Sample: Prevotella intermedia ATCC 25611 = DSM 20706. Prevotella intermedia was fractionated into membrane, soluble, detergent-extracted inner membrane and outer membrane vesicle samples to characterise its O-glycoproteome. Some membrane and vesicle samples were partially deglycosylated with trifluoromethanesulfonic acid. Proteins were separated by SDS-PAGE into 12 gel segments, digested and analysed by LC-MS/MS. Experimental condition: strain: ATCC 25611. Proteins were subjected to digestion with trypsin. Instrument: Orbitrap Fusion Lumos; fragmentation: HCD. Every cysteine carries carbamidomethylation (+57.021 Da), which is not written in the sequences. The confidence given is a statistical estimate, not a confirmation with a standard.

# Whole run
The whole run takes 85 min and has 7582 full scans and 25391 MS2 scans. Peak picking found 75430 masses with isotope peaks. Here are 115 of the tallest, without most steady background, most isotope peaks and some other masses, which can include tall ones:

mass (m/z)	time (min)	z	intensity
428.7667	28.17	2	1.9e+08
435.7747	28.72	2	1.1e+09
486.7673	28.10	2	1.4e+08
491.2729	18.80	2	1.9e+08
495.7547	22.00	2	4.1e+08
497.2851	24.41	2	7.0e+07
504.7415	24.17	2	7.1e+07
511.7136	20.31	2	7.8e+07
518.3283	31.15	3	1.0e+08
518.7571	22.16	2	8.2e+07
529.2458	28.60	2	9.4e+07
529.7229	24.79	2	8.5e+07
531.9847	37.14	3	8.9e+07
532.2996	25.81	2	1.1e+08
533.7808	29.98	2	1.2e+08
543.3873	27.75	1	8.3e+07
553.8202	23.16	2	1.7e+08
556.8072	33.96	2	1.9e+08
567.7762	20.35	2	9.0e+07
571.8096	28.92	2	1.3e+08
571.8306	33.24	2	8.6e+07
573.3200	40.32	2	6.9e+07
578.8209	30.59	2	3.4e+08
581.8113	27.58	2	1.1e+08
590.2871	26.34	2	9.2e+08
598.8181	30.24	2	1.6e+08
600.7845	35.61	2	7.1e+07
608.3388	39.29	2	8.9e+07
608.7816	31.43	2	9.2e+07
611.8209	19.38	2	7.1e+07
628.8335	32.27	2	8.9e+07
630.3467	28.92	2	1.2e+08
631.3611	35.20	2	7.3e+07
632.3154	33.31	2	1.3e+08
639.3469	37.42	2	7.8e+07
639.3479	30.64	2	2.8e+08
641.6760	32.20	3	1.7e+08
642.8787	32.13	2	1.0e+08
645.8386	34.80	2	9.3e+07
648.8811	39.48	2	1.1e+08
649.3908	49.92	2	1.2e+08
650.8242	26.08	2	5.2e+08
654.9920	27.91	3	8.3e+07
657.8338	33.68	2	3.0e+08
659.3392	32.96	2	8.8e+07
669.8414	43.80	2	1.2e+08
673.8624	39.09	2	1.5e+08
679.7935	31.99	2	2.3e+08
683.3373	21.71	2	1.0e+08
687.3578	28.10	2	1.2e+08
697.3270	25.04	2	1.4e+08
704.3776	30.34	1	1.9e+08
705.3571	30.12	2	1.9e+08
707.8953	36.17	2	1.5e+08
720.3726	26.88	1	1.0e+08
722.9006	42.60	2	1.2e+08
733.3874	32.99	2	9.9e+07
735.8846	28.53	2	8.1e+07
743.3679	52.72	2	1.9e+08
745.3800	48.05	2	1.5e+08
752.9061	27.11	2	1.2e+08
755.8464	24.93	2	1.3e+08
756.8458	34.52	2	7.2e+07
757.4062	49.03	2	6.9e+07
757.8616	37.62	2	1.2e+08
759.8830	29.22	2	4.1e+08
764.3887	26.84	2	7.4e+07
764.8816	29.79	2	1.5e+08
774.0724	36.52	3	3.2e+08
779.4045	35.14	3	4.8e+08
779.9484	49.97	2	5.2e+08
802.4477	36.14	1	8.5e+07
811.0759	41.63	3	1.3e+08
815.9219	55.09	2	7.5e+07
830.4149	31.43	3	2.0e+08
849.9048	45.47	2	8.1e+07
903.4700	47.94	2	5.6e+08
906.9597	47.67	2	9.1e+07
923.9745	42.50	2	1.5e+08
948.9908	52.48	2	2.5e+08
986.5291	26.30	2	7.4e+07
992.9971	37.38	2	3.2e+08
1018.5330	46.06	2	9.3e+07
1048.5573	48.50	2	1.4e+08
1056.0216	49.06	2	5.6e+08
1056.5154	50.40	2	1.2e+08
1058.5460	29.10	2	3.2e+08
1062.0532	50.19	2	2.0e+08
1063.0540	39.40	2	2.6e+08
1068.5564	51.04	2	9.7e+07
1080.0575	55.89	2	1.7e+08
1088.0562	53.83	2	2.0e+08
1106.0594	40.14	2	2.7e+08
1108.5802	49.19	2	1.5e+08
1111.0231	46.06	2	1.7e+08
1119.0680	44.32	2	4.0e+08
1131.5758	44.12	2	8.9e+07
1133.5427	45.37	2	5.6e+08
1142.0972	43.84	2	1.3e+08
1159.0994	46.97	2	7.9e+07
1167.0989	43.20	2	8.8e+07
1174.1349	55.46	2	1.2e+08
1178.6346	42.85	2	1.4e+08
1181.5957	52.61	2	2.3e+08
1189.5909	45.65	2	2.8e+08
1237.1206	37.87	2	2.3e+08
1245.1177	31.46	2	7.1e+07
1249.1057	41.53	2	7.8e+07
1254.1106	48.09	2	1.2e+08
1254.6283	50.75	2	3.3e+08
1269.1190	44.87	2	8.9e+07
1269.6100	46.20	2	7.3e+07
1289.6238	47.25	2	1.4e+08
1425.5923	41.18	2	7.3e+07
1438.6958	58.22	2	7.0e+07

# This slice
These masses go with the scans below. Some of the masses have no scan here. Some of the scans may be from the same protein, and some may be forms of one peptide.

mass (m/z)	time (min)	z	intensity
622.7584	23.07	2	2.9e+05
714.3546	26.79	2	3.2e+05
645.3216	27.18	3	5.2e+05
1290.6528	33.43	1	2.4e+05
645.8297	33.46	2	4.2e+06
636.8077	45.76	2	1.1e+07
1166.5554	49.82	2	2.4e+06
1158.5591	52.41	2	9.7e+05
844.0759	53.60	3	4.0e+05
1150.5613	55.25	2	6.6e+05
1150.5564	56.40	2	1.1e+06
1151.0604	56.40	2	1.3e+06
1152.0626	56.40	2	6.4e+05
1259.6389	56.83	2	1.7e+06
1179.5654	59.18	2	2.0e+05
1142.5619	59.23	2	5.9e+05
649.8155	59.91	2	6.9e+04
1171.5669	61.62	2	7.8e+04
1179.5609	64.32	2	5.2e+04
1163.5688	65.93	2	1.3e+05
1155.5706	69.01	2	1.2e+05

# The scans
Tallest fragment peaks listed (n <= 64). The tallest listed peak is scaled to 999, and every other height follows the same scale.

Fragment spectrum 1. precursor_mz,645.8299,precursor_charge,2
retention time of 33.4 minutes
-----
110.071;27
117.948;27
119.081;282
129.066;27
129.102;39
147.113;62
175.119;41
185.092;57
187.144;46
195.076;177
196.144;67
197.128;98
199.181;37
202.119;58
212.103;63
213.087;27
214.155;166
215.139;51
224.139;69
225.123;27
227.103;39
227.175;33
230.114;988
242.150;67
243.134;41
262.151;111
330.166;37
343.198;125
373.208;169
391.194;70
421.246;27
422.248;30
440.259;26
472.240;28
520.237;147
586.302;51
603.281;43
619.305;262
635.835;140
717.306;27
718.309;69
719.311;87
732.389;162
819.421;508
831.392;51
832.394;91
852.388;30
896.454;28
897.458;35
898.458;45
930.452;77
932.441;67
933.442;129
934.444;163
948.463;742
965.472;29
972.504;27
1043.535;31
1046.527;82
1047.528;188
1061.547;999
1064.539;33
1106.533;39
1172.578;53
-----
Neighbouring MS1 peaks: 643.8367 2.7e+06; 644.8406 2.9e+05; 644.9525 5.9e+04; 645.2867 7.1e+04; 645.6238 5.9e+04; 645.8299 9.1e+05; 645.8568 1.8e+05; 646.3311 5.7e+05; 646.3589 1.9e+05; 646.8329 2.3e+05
Explained peaks: 1061.55 [y9], 230.11 [b2], 948.46 [y8], 819.42 [y7], 619.31 [y5], 214.16 [internal-QI-CO], 732.39 [y6], 343.20 [b3], 262.15 [y2], 930.45 [y8-H2O], 242.15 [internal-QI], 212.10 [b2-H2O], 202.12 [a2], 1172.58 [y10-NH3], 215.14 [internal-IE-CO], 586.30 [y10-H2O++], 175.12 [y1], 243.13 [internal-IE], 330.17 [internal-IES], 1043.54 [y9-H2O], 472.24 [b4], 213.09 [b2-NH3], 225.12 [internal-IE-H2O]
Assignment: TQIESLAE(+14.02)E(+14.02)SR (confidence 90%)

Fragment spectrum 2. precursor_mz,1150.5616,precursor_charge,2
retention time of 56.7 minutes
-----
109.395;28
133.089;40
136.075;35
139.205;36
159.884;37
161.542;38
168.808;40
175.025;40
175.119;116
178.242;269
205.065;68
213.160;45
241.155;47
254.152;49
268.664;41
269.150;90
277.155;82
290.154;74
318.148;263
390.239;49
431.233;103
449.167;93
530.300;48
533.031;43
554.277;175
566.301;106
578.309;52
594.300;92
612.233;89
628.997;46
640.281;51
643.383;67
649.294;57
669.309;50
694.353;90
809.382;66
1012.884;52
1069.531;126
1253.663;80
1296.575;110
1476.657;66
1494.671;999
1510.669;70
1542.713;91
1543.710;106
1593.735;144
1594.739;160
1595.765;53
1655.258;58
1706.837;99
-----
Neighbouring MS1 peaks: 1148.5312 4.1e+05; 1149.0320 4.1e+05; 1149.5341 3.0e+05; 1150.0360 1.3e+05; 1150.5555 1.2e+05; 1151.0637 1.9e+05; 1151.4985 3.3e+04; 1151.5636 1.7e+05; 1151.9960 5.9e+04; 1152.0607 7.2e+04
Explained peaks: 1494.67 [y13], 318.15 [b3], 554.28 [y4], 1594.74 [y14 13C], 1593.74 [y14], 175.12 [y1], 1296.58 [y11], 566.30 [a5], 431.23 [b4], 1706.84 [y15], 594.30 [b5], 277.16 [internal-LY], 290.15 [a3], 205.07 [b2], 643.38 [b6-CH4SO], 1476.66 [y13-H2O], 640.28 [y11-NH3++], 669.31 [y5], 254.15 [b3-CH4SO], 390.24 [internal-ILY], 530.30 [b5-CH4SO], 213.16 [internal-LV], 136.08 [Y immonium]
Assignment: M(+15.99)GILYLVPTPVGNMEDMTFR (confidence 99%)

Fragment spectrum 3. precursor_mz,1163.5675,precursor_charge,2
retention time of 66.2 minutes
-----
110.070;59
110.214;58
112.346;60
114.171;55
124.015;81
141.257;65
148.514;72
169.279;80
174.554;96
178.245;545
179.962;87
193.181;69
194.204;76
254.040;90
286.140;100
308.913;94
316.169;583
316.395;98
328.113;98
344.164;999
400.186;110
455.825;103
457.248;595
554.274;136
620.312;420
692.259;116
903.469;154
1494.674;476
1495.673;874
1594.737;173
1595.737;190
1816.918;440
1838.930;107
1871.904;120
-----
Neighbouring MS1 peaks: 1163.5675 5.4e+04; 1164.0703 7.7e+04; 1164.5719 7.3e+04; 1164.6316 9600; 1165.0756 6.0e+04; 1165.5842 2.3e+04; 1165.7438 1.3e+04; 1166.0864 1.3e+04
Compared with scan 2, the neutral mass is about 26.01 Da heavier. The peaks in common include that scan's y4 and y13. Shifted by that mass: scan 2's b3 to 344.16, b4 to 457.25, b5 to 620.31.
Explained peaks: 344.16 [b3], 457.25 [b4], 316.17 [a3], 1494.67 [y13], 620.31 [b5], 554.27 [y4]
Assignment: (+42.01)-MGILYLVPTPVGNMEDMTFR (confidence 90%)

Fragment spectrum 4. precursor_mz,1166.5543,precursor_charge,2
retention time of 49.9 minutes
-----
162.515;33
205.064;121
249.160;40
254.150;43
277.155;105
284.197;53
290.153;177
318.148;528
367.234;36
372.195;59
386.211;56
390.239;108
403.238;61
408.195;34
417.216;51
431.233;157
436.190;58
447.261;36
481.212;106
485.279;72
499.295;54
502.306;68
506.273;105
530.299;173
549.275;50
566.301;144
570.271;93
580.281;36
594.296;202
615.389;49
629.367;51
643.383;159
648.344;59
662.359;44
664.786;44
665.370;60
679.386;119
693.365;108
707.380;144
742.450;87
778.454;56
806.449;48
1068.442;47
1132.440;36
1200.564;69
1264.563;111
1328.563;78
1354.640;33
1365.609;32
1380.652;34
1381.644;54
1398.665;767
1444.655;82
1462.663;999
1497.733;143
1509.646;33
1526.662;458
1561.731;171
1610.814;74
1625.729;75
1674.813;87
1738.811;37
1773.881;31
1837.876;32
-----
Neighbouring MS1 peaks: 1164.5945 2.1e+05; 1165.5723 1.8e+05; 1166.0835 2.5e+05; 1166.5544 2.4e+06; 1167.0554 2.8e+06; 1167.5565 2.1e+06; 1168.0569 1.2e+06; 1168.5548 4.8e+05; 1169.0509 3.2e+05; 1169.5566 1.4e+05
Explained peaks: 318.15 [b3], 1526.66 [y13], 594.30 [b5], 290.15 [a3], 530.30 [b5-CH4SO], 643.38 [b6-CH4SO], 431.23 [b4], 566.30 [a5], 707.38 [b6], 205.06 [b2], 679.39 [a6], 390.24 [internal-ILY], 742.45 [b7-CH4SO], 1328.56 [y11], 1625.73 [y14], 403.24 [a4], 778.45 [a7], 284.20 [internal-GIL], 806.45 [b7], 664.79 [y11++], 254.15 [b3-CH4SO], 1738.81 [y15], 367.23 [b4-CH4SO], 1132.44 [y9], 447.26 [internal-GILY], 1509.65 [y13-NH3]
Assignment: M(+15.99)GILYLVPTPVGNMEDM(+31.99)TFR (confidence 20%) / M(+15.99)GILYLVPTPVGNM(+31.99)EDMTFR (confidence 20%)

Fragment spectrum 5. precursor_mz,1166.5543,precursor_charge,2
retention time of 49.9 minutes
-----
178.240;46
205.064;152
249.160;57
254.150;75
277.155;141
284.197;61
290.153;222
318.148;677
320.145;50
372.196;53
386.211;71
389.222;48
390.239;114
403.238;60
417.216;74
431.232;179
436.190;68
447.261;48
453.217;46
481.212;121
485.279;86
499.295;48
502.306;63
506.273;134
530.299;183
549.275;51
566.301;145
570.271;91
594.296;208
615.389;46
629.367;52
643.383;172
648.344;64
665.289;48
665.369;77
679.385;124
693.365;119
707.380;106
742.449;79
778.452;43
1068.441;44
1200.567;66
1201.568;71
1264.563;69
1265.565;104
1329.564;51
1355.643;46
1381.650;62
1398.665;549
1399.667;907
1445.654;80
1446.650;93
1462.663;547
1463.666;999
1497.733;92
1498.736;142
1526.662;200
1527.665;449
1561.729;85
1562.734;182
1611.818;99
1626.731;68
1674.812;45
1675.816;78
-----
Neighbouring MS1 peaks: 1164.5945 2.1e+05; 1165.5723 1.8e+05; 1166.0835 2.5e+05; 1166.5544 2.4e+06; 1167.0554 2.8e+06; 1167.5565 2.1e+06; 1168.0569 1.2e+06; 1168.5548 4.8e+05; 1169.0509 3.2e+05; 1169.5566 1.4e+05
Explained peaks: 318.15 [b3], 290.15 [a3], 594.30 [b5], 1526.66 [y13], 530.30 [b5-CH4SO], 431.23 [b4], 643.38 [b6-CH4SO], 205.06 [b2], 566.30 [a5], 679.39 [a6], 707.38 [b6], 742.45 [b7-CH4SO], 254.15 [b3-CH4SO], 403.24 [a4]
Assignment: M(+15.99)GILYLVPTPVGNMEDM(+31.99)TFR (confidence 20%) / M(+15.99)GILYLVPTPVGNM(+31.99)EDMTFR (confidence 20%)

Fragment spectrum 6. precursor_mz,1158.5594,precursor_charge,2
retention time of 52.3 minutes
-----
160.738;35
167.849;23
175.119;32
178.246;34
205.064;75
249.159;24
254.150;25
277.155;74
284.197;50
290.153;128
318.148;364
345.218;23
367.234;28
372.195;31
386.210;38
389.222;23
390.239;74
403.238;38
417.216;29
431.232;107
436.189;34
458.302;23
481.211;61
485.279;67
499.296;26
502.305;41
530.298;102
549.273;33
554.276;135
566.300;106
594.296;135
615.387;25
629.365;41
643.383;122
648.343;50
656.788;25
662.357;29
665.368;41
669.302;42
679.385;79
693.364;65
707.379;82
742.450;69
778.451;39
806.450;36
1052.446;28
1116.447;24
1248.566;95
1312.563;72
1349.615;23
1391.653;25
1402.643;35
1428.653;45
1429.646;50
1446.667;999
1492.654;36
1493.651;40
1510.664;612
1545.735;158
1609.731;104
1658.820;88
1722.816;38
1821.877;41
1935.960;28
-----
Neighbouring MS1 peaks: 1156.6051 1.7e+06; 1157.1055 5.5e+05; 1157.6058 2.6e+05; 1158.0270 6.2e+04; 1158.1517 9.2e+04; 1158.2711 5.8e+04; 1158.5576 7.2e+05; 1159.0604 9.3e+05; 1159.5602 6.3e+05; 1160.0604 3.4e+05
Against scan 2, this peptide measures about 16.00 Da heavier. Recurring here: that scan's b2, b3, b4, b5, y1, y4 and y5. Shifted by that mass: scan 2's y11 to 1312.56, y13 to 1510.66, y14 to 1609.73, y15 to 1722.82.
Explained peaks: 1446.67 [y13-CH4SO], 1510.66 [y13], 318.15 [b3], 1545.74 [y14-CH4SO], 554.28 [y4], 594.30 [b5], 290.15 [a3], 643.38 [b6-CH4SO], 431.23 [b4], 566.30 [a5], 1609.73 [y14], 530.30 [b5-CH4SO], 1248.57 [y11-CH4SO], 1658.82 [y15-CH4SO], 707.38 [b6], 679.39 [a6], 205.06 [b2], 390.24 [internal-ILY], 1312.56 [y11], 742.45 [b7-CH4SO], 284.20 [internal-GIL], 669.30 [y5], 1821.88 [y16-CH4SO], 1493.65 [y13-NH3], 778.45 [a7], 403.24 [a4], 1722.82 [y15], 806.45 [b7], 1492.65 [y13-H2O], 175.12 [y1], 1052.45 [y9-CH4SO], 367.23 [b4-CH4SO], 254.15 [b3-CH4SO], 656.79 [y11++], 1116.45 [y9], 1349.62 [y12-CH4SO]
Assignment: M(+15.99)GILYLVPTPVGNM(+15.99)EDMTFR (confidence 99%)

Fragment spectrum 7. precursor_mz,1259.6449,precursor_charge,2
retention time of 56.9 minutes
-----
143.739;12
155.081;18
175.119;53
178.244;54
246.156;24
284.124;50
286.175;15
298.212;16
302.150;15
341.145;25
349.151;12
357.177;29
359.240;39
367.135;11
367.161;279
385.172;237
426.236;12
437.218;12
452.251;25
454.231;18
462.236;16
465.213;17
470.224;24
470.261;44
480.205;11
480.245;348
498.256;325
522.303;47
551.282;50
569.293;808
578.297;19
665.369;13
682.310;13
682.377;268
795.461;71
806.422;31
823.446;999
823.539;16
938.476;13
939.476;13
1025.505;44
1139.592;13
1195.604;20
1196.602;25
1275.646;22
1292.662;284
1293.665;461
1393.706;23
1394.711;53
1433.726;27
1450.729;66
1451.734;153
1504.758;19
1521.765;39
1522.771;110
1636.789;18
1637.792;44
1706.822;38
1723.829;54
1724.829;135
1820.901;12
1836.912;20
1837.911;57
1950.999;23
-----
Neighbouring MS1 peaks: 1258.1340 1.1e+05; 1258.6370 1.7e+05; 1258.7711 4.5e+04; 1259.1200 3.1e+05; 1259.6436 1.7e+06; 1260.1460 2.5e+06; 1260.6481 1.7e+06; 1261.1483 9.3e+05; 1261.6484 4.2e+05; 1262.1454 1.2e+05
Explained peaks: 823.45 [y7], 569.29 [b6], 480.25 [b5-H2O], 498.26 [b5], 1292.66 [y12], 367.16 [b4-H2O], 682.38 [b7], 385.17 [b4], 795.46 [b8], 1450.73 [y14], 1723.83 [y17], 175.12 [y1], 284.12 [b3], 551.28 [b6-H2O], 522.30 [y4], 470.26 [a5], 1025.51 [y9], 359.24 [y3], 1521.77 [y15], 806.42 [y7-NH3], 357.18 [a4], 1196.60 [y11 13C], 470.22 [internal-PGISD], 246.16 [y2], 1393.71 [y13], 1275.65 [y12-NH3], 1195.60 [y11], 1836.91 [y18], 578.30 [internal-PGFYL], 155.08 [b2], 1636.79 [y16], 465.21 [internal-PGFY], 298.21 [internal-IAL], 286.18 [internal-TIA], 302.15 [internal-PGF], 939.48 [y8 13C], 938.48 [y8]
Assignment: (+26.02)-AGETIALISDAGTPGISDPGFYLAR (confidence 90%)

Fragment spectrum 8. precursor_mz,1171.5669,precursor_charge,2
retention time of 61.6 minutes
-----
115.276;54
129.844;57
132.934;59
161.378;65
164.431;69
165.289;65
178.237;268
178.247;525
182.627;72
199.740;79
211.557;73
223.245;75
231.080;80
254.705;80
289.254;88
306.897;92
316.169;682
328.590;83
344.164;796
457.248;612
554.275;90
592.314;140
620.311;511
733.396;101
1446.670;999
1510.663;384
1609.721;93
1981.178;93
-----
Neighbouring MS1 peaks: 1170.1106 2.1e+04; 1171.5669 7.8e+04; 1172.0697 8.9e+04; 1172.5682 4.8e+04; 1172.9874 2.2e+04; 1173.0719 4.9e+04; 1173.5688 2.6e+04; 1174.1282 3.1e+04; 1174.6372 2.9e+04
Compared with scan 3, the neutral mass is about 16.00 Da heavier. Shared peaks include that scan's b3, b4, b5 and y4. Shifted by that mass: that scan's y13 to 1510.66.
Explained peaks: 1446.67 [y13-CH4SO], 344.16 [b3], 316.17 [a3], 457.25 [b4], 620.31 [b5], 1510.66 [y13], 592.31 [a5], 733.40 [b6], 554.28 [y4], 231.08 [b2]
Assignment: (+42.01)-MGILYLVPTPVGNM(+15.99)EDMTFR (confidence 85%) / (+42.01)-MGILYLVPTPVGNMEDM(+15.99)TFR (confidence 5%)

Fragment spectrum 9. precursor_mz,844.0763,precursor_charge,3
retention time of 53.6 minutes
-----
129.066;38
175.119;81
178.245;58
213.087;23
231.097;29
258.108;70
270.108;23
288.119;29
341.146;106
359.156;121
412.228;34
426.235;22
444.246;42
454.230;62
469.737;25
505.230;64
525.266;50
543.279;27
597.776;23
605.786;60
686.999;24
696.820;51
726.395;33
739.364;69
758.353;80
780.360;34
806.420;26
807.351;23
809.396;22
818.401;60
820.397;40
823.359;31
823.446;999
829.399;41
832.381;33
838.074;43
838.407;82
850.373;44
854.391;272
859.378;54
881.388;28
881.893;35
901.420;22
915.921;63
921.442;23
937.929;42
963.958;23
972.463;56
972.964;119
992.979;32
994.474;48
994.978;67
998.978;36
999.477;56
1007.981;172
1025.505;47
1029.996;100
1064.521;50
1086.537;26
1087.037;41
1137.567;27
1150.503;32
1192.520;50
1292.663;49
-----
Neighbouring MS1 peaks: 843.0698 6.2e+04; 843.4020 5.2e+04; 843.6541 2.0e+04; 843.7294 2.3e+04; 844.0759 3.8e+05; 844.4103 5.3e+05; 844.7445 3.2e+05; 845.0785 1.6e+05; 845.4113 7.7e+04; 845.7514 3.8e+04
Against scan 7, the neutral mass is about 11.93 Da heavier. Recurring here: that scan's y1, y7, y9 and y12.
Explained peaks: 823.45 [y7], 359.16 [b4], 341.15 [b4-H2O], 1030.00 [y20++], 838.41 [precursor-NH3+++], 175.12 [y1], 258.11 [b3], 994.98 [y19++ 13C], 454.23 [b5-H2O], 525.27 [b6-H2O], 1292.66 [y12], 994.47 [y19++], 1025.51 [y9], 838.07 [precursor-H2O+++], 937.93 [y18++], 1087.04 [y21++ 13C], 820.40 [y24+++], 129.07 [b2], 881.89 [y17++ 13C], 412.23 [y7++], 726.40 [y6], 288.12 [internal-GET], 231.10 [internal-ET], 881.39 [y17++], 543.28 [b6], 1086.54 [y21++], 806.42 [y7-NH3], 469.74 [y8++], 921.44 [y8-NH3], 213.09 [internal-DP], 270.11 [internal-DPG]
Assignment: AGETIALISDAGTPGISDPGFYLAR, carrying a calcium ion in place of two protons (+37.947 Da) at an undetermined site (confidence 90%)

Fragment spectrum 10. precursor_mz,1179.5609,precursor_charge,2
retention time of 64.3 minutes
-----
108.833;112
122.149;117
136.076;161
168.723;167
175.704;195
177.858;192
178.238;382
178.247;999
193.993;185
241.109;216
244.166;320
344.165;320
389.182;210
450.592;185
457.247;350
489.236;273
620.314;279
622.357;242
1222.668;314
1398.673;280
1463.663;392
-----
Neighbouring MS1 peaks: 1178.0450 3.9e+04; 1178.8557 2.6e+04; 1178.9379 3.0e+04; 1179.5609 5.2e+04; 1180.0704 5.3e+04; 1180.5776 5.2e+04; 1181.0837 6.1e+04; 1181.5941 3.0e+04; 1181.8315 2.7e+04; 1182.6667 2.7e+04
Relative to scan 8, the neutral mass is about 15.99 Da heavier. Shared peaks include that scan's b3, b4 and b5.
Explained peaks: 457.25 [b4], 344.17 [b3], 620.31 [b5], 136.08 [Y immonium]
Assignment: (+42.01)-MGILYLVPTPVGNM(+15.99)EDM(+15.99)TFR (confidence 60%)

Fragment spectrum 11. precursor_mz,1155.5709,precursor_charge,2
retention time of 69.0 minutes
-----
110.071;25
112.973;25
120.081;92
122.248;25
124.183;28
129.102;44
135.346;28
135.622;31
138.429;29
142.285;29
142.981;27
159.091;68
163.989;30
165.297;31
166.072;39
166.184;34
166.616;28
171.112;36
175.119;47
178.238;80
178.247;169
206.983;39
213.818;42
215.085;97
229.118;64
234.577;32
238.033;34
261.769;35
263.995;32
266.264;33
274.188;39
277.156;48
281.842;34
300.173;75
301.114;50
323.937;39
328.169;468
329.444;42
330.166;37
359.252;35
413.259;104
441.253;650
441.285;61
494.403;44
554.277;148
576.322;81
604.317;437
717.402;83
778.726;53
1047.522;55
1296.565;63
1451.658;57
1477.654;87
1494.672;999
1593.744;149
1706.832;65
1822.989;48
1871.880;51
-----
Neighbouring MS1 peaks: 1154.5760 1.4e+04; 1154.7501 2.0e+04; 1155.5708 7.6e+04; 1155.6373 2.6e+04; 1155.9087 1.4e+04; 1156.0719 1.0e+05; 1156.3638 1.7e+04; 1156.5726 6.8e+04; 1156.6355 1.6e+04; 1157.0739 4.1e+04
Explained peaks: 1494.67 [y13], 441.25 [b4], 328.17 [b3], 604.32 [b5], 1593.74 [y14], 554.28 [y4], 413.26 [a4], 215.09 [b2], 120.08 [F immonium], 1477.65 [y13-NH3], 717.40 [b6], 576.32 [a5], 300.17 [a3], 1706.83 [y15], 1296.57 [y11], 277.16 [internal-LY], 175.12 [y1], 171.11 [internal-GI]
Assignment: (+26.02)-MGILYLVPTPVGNMEDMTFR (confidence 40%)

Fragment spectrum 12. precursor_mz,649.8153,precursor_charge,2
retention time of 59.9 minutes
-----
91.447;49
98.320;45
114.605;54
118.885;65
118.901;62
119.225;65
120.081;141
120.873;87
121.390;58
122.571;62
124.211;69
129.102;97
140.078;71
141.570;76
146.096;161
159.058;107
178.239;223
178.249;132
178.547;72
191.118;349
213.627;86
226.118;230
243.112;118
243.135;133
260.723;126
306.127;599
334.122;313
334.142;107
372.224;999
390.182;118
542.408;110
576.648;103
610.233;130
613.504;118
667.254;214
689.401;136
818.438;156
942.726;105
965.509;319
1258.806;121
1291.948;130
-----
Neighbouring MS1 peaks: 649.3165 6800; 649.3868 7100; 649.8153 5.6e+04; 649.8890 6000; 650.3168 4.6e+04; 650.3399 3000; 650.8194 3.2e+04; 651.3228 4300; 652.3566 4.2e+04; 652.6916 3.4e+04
Explained peaks: 372.22 [y3], 306.13 [a2], 965.51 [y8], 334.12 [b2], 226.12 [internal-PQ], 667.25 [b5], 146.10 [a1], 818.44 [y7], 120.08 [F immonium], 689.40 [y6], 610.23 [b4], 334.14 [internal-FEG], 129.10 [y1-H2O]
Assignment: (+26.02)-FCFEGFLPQK (confidence 90%)

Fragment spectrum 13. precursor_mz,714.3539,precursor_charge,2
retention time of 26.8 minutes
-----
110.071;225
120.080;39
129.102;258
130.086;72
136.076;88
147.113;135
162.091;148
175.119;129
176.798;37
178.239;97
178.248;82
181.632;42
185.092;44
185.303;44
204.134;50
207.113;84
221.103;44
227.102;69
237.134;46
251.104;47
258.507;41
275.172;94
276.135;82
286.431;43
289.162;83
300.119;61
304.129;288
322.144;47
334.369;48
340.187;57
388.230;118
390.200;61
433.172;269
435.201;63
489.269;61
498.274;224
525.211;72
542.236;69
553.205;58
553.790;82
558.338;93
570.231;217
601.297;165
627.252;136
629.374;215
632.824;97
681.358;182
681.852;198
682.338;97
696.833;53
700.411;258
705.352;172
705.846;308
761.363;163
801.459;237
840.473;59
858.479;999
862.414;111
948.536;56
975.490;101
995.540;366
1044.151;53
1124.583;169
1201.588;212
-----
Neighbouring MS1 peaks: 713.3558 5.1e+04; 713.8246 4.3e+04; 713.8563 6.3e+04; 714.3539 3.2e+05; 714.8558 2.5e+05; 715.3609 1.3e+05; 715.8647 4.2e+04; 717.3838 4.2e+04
Explained peaks: 858.48 [y9], 995.54 [y10], 705.85 [precursor-NH3++], 304.13 [b2], 433.17 [b3], 700.41 [y7], 801.46 [y8], 110.07 [H immonium], 498.27 [y10++], 570.23 [b4], 629.37 [y6], 705.35 [precursor-H2O++], 1124.58 [y11], 162.09 [a1], 627.25 [b5], 175.12 [y1], 388.23 [y3], 558.34 [y5], 136.08 [Y immonium], 289.16 [y2], 553.79 [y11-H2O++], 276.14 [a2], 542.24 [a4], 489.27 [y10-H2O++], 840.47 [y9-H2O], 553.21 [b4-NH3]
Assignment: (+26.02)-YNEHGTAAGIVNR (confidence 85%)

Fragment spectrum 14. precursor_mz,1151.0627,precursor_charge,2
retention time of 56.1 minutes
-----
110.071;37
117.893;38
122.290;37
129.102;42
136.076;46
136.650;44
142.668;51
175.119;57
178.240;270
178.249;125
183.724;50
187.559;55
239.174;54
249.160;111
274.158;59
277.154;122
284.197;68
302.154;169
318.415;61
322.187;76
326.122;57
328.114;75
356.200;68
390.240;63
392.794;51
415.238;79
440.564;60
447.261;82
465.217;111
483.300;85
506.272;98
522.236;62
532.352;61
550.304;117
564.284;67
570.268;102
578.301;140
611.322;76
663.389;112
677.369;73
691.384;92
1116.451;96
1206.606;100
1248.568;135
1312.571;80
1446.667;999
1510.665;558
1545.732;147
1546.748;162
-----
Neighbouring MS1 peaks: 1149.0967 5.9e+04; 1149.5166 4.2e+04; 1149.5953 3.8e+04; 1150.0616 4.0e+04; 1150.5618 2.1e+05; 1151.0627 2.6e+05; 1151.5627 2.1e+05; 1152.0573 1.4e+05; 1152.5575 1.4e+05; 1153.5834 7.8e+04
Explained peaks: 1446.67 [y13-CH4SO], 1510.67 [y13], 302.15 [b3], 1546.75 [y14-CH4SO 13C], 1545.73 [y14-CH4SO], 578.30 [b5], 1248.57 [y11-CH4SO], 550.30 [a5], 663.39 [a6], 570.27 [y4], 506.27 [y4-CH4SO], 1116.45 [y9], 691.38 [b6], 447.26 [internal-GILY], 1312.57 [y11], 415.24 [b4], 322.19 [y2], 284.20 [internal-GIL], 390.24 [internal-ILY], 274.16 [a3], 175.12 [y1], 136.08 [Y immonium]
Assignment: MGILYLVPTPVGNMEDM(+15.99)TFR isolated at M+1 (confidence 90%) / MGILYLVPTPVGNM(+15.99)EDMTFR isolated at M+1 (confidence 10%)

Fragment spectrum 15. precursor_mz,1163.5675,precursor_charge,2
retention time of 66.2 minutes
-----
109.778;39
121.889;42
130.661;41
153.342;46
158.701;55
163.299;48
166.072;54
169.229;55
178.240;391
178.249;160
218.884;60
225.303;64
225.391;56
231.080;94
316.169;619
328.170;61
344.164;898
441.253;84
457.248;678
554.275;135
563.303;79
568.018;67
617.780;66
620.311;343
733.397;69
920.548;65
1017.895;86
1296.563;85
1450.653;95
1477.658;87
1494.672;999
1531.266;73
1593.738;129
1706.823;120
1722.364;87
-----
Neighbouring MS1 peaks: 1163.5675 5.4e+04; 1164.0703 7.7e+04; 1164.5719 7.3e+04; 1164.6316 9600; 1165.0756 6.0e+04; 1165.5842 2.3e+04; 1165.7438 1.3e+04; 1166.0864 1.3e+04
Same precursor as scan 3 and at about the same time. Shared peaks include that scan's b3, b4, b5, y4 and y13.
Explained peaks: 1494.67 [y13], 344.16 [b3], 457.25 [b4], 316.17 [a3], 620.31 [b5], 554.28 [y4], 1593.74 [y14], 1706.82 [y15], 231.08 [b2], 1296.56 [y11], 733.40 [b6]
Assignment: (+42.01)-MGILYLVPTPVGNMEDMTFR (confidence 90%)

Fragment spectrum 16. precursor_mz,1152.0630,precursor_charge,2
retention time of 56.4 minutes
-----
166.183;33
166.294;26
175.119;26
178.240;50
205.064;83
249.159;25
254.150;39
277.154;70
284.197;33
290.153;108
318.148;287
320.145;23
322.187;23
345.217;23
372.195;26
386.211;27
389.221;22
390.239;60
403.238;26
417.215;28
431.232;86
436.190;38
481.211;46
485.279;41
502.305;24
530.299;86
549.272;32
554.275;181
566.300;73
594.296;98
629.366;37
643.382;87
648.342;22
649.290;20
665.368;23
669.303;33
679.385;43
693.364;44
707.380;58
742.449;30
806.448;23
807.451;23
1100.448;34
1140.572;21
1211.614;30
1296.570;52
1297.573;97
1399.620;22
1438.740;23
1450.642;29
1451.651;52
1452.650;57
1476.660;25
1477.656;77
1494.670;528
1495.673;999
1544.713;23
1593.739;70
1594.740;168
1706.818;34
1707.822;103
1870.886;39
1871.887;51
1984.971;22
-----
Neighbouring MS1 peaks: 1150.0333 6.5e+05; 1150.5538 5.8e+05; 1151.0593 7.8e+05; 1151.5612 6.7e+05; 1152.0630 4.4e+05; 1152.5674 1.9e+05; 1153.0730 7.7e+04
Explained peaks: 1495.67 [y13 13C], 1494.67 [y13], 318.15 [b3], 554.28 [y4], 1594.74 [y14 13C], 290.15 [a3], 1707.82 [y15 13C], 594.30 [b5], 1297.57 [y11 13C], 643.38 [b6-CH4SO], 431.23 [b4], 530.30 [b5-CH4SO], 205.06 [b2], 1477.66 [y13-NH3], 566.30 [a5], 1593.74 [y14], 390.24 [internal-ILY], 707.38 [b6], 1296.57 [y11], 679.39 [a6], 254.15 [b3-CH4SO], 1100.45 [y9], 1706.82 [y15], 284.20 [internal-GIL], 669.30 [y5], 742.45 [b7-CH4SO], 175.12 [y1], 403.24 [a4], 1476.66 [y13-H2O], 322.19 [y2], 807.45 [b7 13C], 806.45 [b7]
Assignment: M(+15.99)GILYLVPTPVGNMEDMTFR isolated at M+3 (confidence 99%)

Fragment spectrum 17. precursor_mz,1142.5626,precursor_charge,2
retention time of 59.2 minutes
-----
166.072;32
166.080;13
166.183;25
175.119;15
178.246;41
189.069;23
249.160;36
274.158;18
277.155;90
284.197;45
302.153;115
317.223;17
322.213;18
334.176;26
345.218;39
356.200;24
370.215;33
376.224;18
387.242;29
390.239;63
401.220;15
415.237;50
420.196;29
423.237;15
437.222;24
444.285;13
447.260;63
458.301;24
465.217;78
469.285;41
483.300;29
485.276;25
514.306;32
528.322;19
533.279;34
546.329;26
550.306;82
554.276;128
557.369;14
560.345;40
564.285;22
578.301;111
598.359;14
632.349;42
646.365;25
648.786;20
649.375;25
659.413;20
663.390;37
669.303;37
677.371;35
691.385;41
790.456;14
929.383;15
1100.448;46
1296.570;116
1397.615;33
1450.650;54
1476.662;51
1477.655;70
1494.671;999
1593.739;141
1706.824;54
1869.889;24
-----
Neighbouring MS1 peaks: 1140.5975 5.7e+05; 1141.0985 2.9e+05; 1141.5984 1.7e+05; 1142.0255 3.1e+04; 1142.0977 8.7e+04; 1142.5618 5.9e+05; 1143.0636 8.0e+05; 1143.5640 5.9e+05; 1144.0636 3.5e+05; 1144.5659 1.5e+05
Compared with scan 2, this peptide measures about 16.00 Da lighter. Recurring here: that scan's y1, y4, y5, y11, y13, y14 and y15. Shifted by that mass: that scan's b2 to 189.07, b3 to 302.15, b4 to 415.24, b5 to 578.30.
Explained peaks: 1494.67 [y13], 1593.74 [y14], 554.28 [y4], 1296.57 [y11], 302.15 [b3], 578.30 [b5], 277.16 [internal-LY], 550.31 [a5], 1477.66 [y13-NH3], 390.24 [internal-ILY], 447.26 [internal-GILY], 1706.82 [y15], 1476.66 [y13-H2O], 415.24 [b4], 1100.45 [y9], 284.20 [internal-GIL], 691.39 [b6], 663.39 [a6], 669.30 [y5], 249.16 [internal-LY-CO], 1397.62 [y12], 387.24 [a4], 1869.89 [y16], 189.07 [b2], 648.79 [y11++], 376.22 [internal-YLV], 274.16 [a3], 423.24 [y3], 175.12 [y1], 929.38 [y7], 790.46 [b7]
Assignment: MGILYLVPTPVGNMEDMTFR (confidence 99%)

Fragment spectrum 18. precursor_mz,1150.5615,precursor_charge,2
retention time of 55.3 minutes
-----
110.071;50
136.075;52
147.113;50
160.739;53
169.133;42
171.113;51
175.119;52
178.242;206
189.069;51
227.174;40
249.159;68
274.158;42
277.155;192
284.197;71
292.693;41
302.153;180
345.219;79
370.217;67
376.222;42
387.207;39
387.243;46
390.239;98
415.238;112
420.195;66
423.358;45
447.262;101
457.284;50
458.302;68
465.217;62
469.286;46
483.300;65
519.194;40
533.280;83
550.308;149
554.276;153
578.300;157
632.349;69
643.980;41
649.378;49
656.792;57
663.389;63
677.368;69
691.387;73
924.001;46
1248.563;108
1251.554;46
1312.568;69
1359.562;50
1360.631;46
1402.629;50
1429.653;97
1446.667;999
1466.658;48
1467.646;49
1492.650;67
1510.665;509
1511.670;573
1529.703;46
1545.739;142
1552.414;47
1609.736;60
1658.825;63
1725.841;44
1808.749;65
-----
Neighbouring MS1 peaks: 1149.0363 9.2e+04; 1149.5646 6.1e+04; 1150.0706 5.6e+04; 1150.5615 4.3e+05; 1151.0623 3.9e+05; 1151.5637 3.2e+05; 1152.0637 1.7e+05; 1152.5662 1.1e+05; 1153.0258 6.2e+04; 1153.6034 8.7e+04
Against scan 6, this peptide measures about 16.00 Da lighter. Shared peaks include that scan's y1, y4, y11, y11++, y13 and y14. Moved by the same mass: scan 6's b2 to 189.07, b3 to 302.15, b4 to 415.24, b5 to 578.30, b6 to 691.39.
Explained peaks: 1446.67 [y13-CH4SO], 1511.67 [y13 13C], 1510.67 [y13], 302.15 [b3], 578.30 [b5], 554.28 [y4], 550.31 [a5], 1545.74 [y14-CH4SO], 415.24 [b4], 1248.56 [y11-CH4SO], 447.26 [internal-GILY], 390.24 [internal-ILY], 691.39 [b6], 284.20 [internal-GIL], 1312.57 [y11], 1492.65 [y13-H2O], 663.39 [a6], 1658.83 [y15-CH4SO], 1609.74 [y14], 656.79 [y11++], 175.12 [y1], 136.08 [Y immonium], 189.07 [b2], 387.24 [a4], 274.16 [a3], 376.22 [internal-YLV]
Assignment: MGILYLVPTPVGNM(+15.99)EDMTFR (confidence 90%)

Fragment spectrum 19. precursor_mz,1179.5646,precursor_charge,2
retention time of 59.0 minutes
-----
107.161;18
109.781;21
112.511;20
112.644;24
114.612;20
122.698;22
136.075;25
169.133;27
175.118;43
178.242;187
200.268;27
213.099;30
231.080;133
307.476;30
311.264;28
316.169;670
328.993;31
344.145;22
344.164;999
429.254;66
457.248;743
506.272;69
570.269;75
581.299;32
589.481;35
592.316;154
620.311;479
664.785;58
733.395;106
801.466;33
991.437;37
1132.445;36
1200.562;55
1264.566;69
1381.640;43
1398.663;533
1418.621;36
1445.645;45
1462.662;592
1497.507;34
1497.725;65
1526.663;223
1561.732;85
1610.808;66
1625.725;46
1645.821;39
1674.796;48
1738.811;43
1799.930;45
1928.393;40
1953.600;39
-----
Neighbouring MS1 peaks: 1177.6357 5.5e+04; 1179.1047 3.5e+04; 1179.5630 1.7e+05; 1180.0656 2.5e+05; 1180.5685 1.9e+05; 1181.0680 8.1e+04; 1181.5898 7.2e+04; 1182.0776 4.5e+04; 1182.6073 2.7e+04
Compared with scan 8, the neutral mass is about 16.00 Da heavier. The peaks in common include that scan's b2, b3, b4, b5 and b6. Shifted by that mass: that scan's y4 to 570.27, y13 to 1526.66.
Explained peaks: 344.16 [b3], 457.25 [b4], 316.17 [a3], 1462.66 [y13-CH4SO], 620.31 [b5], 1526.66 [y13], 592.32 [a5], 231.08 [b2], 733.40 [b6], 1561.73 [y14-CH4SO], 570.27 [y4], 506.27 [y4-CH4SO], 1264.57 [y11-CH4SO], 429.25 [a4], 664.79 [y11++], 1625.73 [y14], 1738.81 [y15], 175.12 [y1], 1132.45 [y9], 136.08 [Y immonium]
Assignment: (+42.01)-MGILYLVPTPVGNM(+15.99)EDM(+15.99)TFR (confidence 99%)

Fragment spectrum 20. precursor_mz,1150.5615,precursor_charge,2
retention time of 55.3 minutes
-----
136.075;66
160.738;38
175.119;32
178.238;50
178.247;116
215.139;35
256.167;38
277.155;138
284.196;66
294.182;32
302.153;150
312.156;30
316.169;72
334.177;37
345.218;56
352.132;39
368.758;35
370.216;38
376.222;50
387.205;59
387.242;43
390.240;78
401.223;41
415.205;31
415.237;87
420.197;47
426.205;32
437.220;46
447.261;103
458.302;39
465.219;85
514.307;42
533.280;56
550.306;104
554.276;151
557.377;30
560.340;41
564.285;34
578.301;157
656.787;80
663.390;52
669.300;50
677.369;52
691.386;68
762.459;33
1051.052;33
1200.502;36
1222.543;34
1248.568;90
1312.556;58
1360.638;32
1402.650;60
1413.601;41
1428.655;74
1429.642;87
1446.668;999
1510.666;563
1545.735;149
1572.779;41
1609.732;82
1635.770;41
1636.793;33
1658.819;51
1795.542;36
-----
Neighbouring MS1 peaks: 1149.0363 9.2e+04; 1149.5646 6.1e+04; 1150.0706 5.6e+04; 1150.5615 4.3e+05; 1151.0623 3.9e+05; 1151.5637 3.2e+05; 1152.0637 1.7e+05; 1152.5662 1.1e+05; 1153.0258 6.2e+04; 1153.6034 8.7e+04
The same precursor as scan 18 and at about the same time. Shared peaks include scan 18's b5, b6, y1, y4, y11, y11++, y13 and y14.
Explained peaks: 1446.67 [y13-CH4SO], 1510.67 [y13], 578.30 [b5], 554.28 [y4], 302.15 [b3], 1545.74 [y14-CH4SO], 550.31 [a5], 447.26 [internal-GILY], 1248.57 [y11-CH4SO], 415.24 [b4], 1609.73 [y14], 656.79 [y11++], 390.24 [internal-ILY], 691.39 [b6], 284.20 [internal-GIL], 136.08 [Y immonium], 1312.56 [y11], 663.39 [a6], 1658.82 [y15-CH4SO], 376.22 [internal-YLV], 669.30 [y5], 387.24 [a4], 1413.60 [y12], 175.12 [y1]
Assignment: MGILYLVPTPVGNM(+15.99)EDMTFR (confidence 99%)

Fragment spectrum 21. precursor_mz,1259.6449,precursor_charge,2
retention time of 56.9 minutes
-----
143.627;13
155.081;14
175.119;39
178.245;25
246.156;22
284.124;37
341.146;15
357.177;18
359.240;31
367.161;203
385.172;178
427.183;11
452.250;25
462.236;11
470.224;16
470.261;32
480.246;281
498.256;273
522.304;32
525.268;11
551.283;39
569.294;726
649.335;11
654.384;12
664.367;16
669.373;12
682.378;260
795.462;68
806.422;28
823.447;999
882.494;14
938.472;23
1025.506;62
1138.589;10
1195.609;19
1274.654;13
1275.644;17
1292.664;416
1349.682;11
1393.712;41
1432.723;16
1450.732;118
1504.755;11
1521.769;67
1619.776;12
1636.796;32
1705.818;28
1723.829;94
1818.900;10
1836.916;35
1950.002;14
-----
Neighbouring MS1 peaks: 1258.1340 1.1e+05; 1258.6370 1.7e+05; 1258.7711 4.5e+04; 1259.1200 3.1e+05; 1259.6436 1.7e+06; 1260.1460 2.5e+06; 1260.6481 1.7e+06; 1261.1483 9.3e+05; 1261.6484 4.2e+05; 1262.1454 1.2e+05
Same precursor as scan 7 and at about the same time. Recurring here: scan 7's y11, y12, y13, y14, y15, y16, y17 and y18.
Explained peaks: 823.45 [y7], 569.29 [b6], 1292.66 [y12], 480.25 [b5-H2O], 498.26 [b5], 682.38 [b7], 367.16 [b4-H2O], 385.17 [b4], 1450.73 [y14], 1723.83 [y17], 795.46 [b8], 1521.77 [y15], 1025.51 [y9], 1393.71 [y13], 551.28 [b6-H2O], 175.12 [y1], 284.12 [b3], 1836.92 [y18], 1636.80 [y16], 522.30 [y4], 470.26 [a5], 359.24 [y3], 806.42 [y7-NH3], 1705.82 [y17-H2O], 938.47 [y8], 246.16 [y2], 1195.61 [y11], 357.18 [a4], 1275.64 [y12-NH3], 664.37 [b7-H2O], 1432.72 [y14-H2O], 470.22 [internal-PGISD], 1950.00 [y19], 155.08 [b2], 882.49 [b9], 1274.65 [y12-H2O], 1619.78 [y16-NH3], 669.37 [y5], 654.38 [a7], 649.34 [internal-PGFYLA], 1504.76 [y15-NH3], 1138.59 [y10], 1818.90 [y18-H2O]
Assignment: (+26.02)-AGETIALISDAGTPGISDPGFYLAR (confidence 90%)

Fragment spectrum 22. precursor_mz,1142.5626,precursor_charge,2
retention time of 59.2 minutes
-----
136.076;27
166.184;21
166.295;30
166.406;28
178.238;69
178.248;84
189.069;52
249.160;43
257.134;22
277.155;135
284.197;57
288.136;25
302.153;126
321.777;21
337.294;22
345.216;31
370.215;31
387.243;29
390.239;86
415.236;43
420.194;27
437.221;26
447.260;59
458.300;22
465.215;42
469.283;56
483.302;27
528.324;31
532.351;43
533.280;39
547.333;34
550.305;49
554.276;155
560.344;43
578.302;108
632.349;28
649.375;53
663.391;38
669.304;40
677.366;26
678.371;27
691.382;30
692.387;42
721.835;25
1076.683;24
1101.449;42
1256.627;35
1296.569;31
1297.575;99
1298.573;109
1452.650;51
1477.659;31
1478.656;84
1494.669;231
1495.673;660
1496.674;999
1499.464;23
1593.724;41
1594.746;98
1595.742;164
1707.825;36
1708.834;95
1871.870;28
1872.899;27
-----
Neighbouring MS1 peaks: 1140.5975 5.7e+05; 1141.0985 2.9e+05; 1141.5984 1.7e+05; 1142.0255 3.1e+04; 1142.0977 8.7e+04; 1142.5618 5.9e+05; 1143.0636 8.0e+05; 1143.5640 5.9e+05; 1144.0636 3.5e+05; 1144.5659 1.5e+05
Same precursor as scan 17 and at about the same time. The peaks in common include scan 17's b4, b5, b6, y4, y5, y11, y13 and y14.
Explained peaks: 1494.67 [y13], 554.28 [y4], 302.15 [b3], 578.30 [b5], 189.07 [b2], 550.31 [a5], 415.24 [b4], 1593.72 [y14], 669.30 [y5], 663.39 [a6], 1477.66 [y13-NH3], 1296.57 [y11], 691.38 [b6], 387.24 [a4], 136.08 [Y immonium]
Assignment: MGILYLVPTPVGNMEDMTFR (confidence 90%)

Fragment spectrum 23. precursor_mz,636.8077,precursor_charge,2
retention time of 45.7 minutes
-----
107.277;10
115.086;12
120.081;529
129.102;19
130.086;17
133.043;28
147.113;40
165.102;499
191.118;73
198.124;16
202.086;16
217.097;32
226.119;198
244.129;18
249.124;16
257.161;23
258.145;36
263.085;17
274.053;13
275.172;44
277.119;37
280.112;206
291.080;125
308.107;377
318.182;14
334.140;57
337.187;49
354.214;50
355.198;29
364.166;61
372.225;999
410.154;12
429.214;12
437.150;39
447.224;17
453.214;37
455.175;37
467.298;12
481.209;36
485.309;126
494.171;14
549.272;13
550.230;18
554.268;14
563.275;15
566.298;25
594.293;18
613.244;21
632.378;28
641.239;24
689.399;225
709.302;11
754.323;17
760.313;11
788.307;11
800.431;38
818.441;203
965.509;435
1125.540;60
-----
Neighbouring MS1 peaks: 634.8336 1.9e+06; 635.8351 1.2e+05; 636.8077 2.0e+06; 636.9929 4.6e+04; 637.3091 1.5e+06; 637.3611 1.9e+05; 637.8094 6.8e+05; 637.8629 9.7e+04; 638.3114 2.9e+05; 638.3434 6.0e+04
Against scan 12, the neutral mass is about 26.02 Da lighter. Shared peaks include scan 12's y3, y6, y7 and y8. Shifted by that mass: scan 12's b2 to 308.11, b5 to 641.24.
Explained peaks: 372.23 [y3], 120.08 [F immonium], 965.51 [y8], 308.11 [b2], 689.40 [y6], 280.11 [a2], 818.44 [y7], 226.12 [internal-PQ], 485.31 [y4], 1125.54 [y9], 334.14 [internal-FEG], 354.21 [y3-H2O], 275.17 [y2], 147.11 [y1], 437.15 [internal-CFE], 800.43 [y7-H2O], 277.12 [internal-FE], 455.18 [b3], 481.21 [internal-FEGF], 258.15 [y2-NH3], 355.20 [y3-NH3], 133.04 [C(cam) immonium], 632.38 [y5], 641.24 [b5], 257.16 [y2-H2O], 613.24 [a5], 129.10 [y1-H2O], 447.22 [internal-EGFL], 130.09 [y1-NH3], 198.12 [internal-PQ-CO], 249.12 [internal-FE-CO], 563.28 [y9++], 318.18 [internal-GFL], 494.17 [internal-CFEG], 554.27 [y9-H2O++], 467.30 [y4-H2O], 788.31 [b6], 760.31 [a6]
Assignment: FCFEGFLPQK (confidence 99%)

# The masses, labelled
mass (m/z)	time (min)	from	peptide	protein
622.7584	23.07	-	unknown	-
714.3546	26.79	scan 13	(+26.02)-YNEHGTAAGIVNR	rsmI
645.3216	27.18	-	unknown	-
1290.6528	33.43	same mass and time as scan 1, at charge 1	TQIESLAE(+14.02)E(+14.02)SR	rsmI
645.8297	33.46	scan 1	TQIESLAE(+14.02)E(+14.02)SR	rsmI
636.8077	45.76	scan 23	FCFEGFLPQK	rsmI
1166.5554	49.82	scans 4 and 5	M(+15.99)GILYLVPTPVGNMEDM(+31.99)TFR (only a guess)	rsmI, if the peptide is right
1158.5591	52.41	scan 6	M(+15.99)GILYLVPTPVGNM(+15.99)EDMTFR	rsmI
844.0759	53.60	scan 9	AGETIALISDAGTPGISDPGFYLAR with a calcium ion in place of two protons (+37.947 Da) (unlocalised)	rsmI
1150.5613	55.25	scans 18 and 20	MGILYLVPTPVGNM(+15.99)EDMTFR	rsmI
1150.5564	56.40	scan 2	M(+15.99)GILYLVPTPVGNMEDMTFR	rsmI
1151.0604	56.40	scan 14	MGILYLVPTPVGNMEDM(+15.99)TFR isolated at M+1 (site uncertain)	rsmI
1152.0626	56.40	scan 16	M(+15.99)GILYLVPTPVGNMEDMTFR isolated at M+3	rsmI
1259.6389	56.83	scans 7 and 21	(+26.02)-AGETIALISDAGTPGISDPGFYLAR	rsmI
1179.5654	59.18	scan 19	(+42.01)-MGILYLVPTPVGNM(+15.99)EDM(+15.99)TFR	rsmI
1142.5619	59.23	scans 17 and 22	MGILYLVPTPVGNMEDMTFR	rsmI
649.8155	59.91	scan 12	(+26.02)-FCFEGFLPQK	rsmI
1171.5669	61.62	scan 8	(+42.01)-MGILYLVPTPVGNM(+15.99)EDMTFR (site uncertain)	rsmI
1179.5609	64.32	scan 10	(+42.01)-MGILYLVPTPVGNM(+15.99)EDM(+15.99)TFR (uncertain)	rsmI, if the peptide is right
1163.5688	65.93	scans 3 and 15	(+42.01)-MGILYLVPTPVGNMEDMTFR	rsmI
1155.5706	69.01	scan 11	(+26.02)-MGILYLVPTPVGNMEDMTFR (only a guess)	rsmI, if the peptide is right

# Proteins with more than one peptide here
- Scans 1, 2, 3, 6, 7, 8, 9, 12, 13, 14, 15, 16, 17, 18, 19, 20, 21, 22 and 23: 5 peptides of Ribosomal RNA small subunit methyltransferase I (rsmI, A0AAD1BHR2). These scans cover residues 3-22, 60-72, 75-99, 131-140 and 145-155 of its 242 residues. Scans 4, 5, 10 and 11 may belong here too.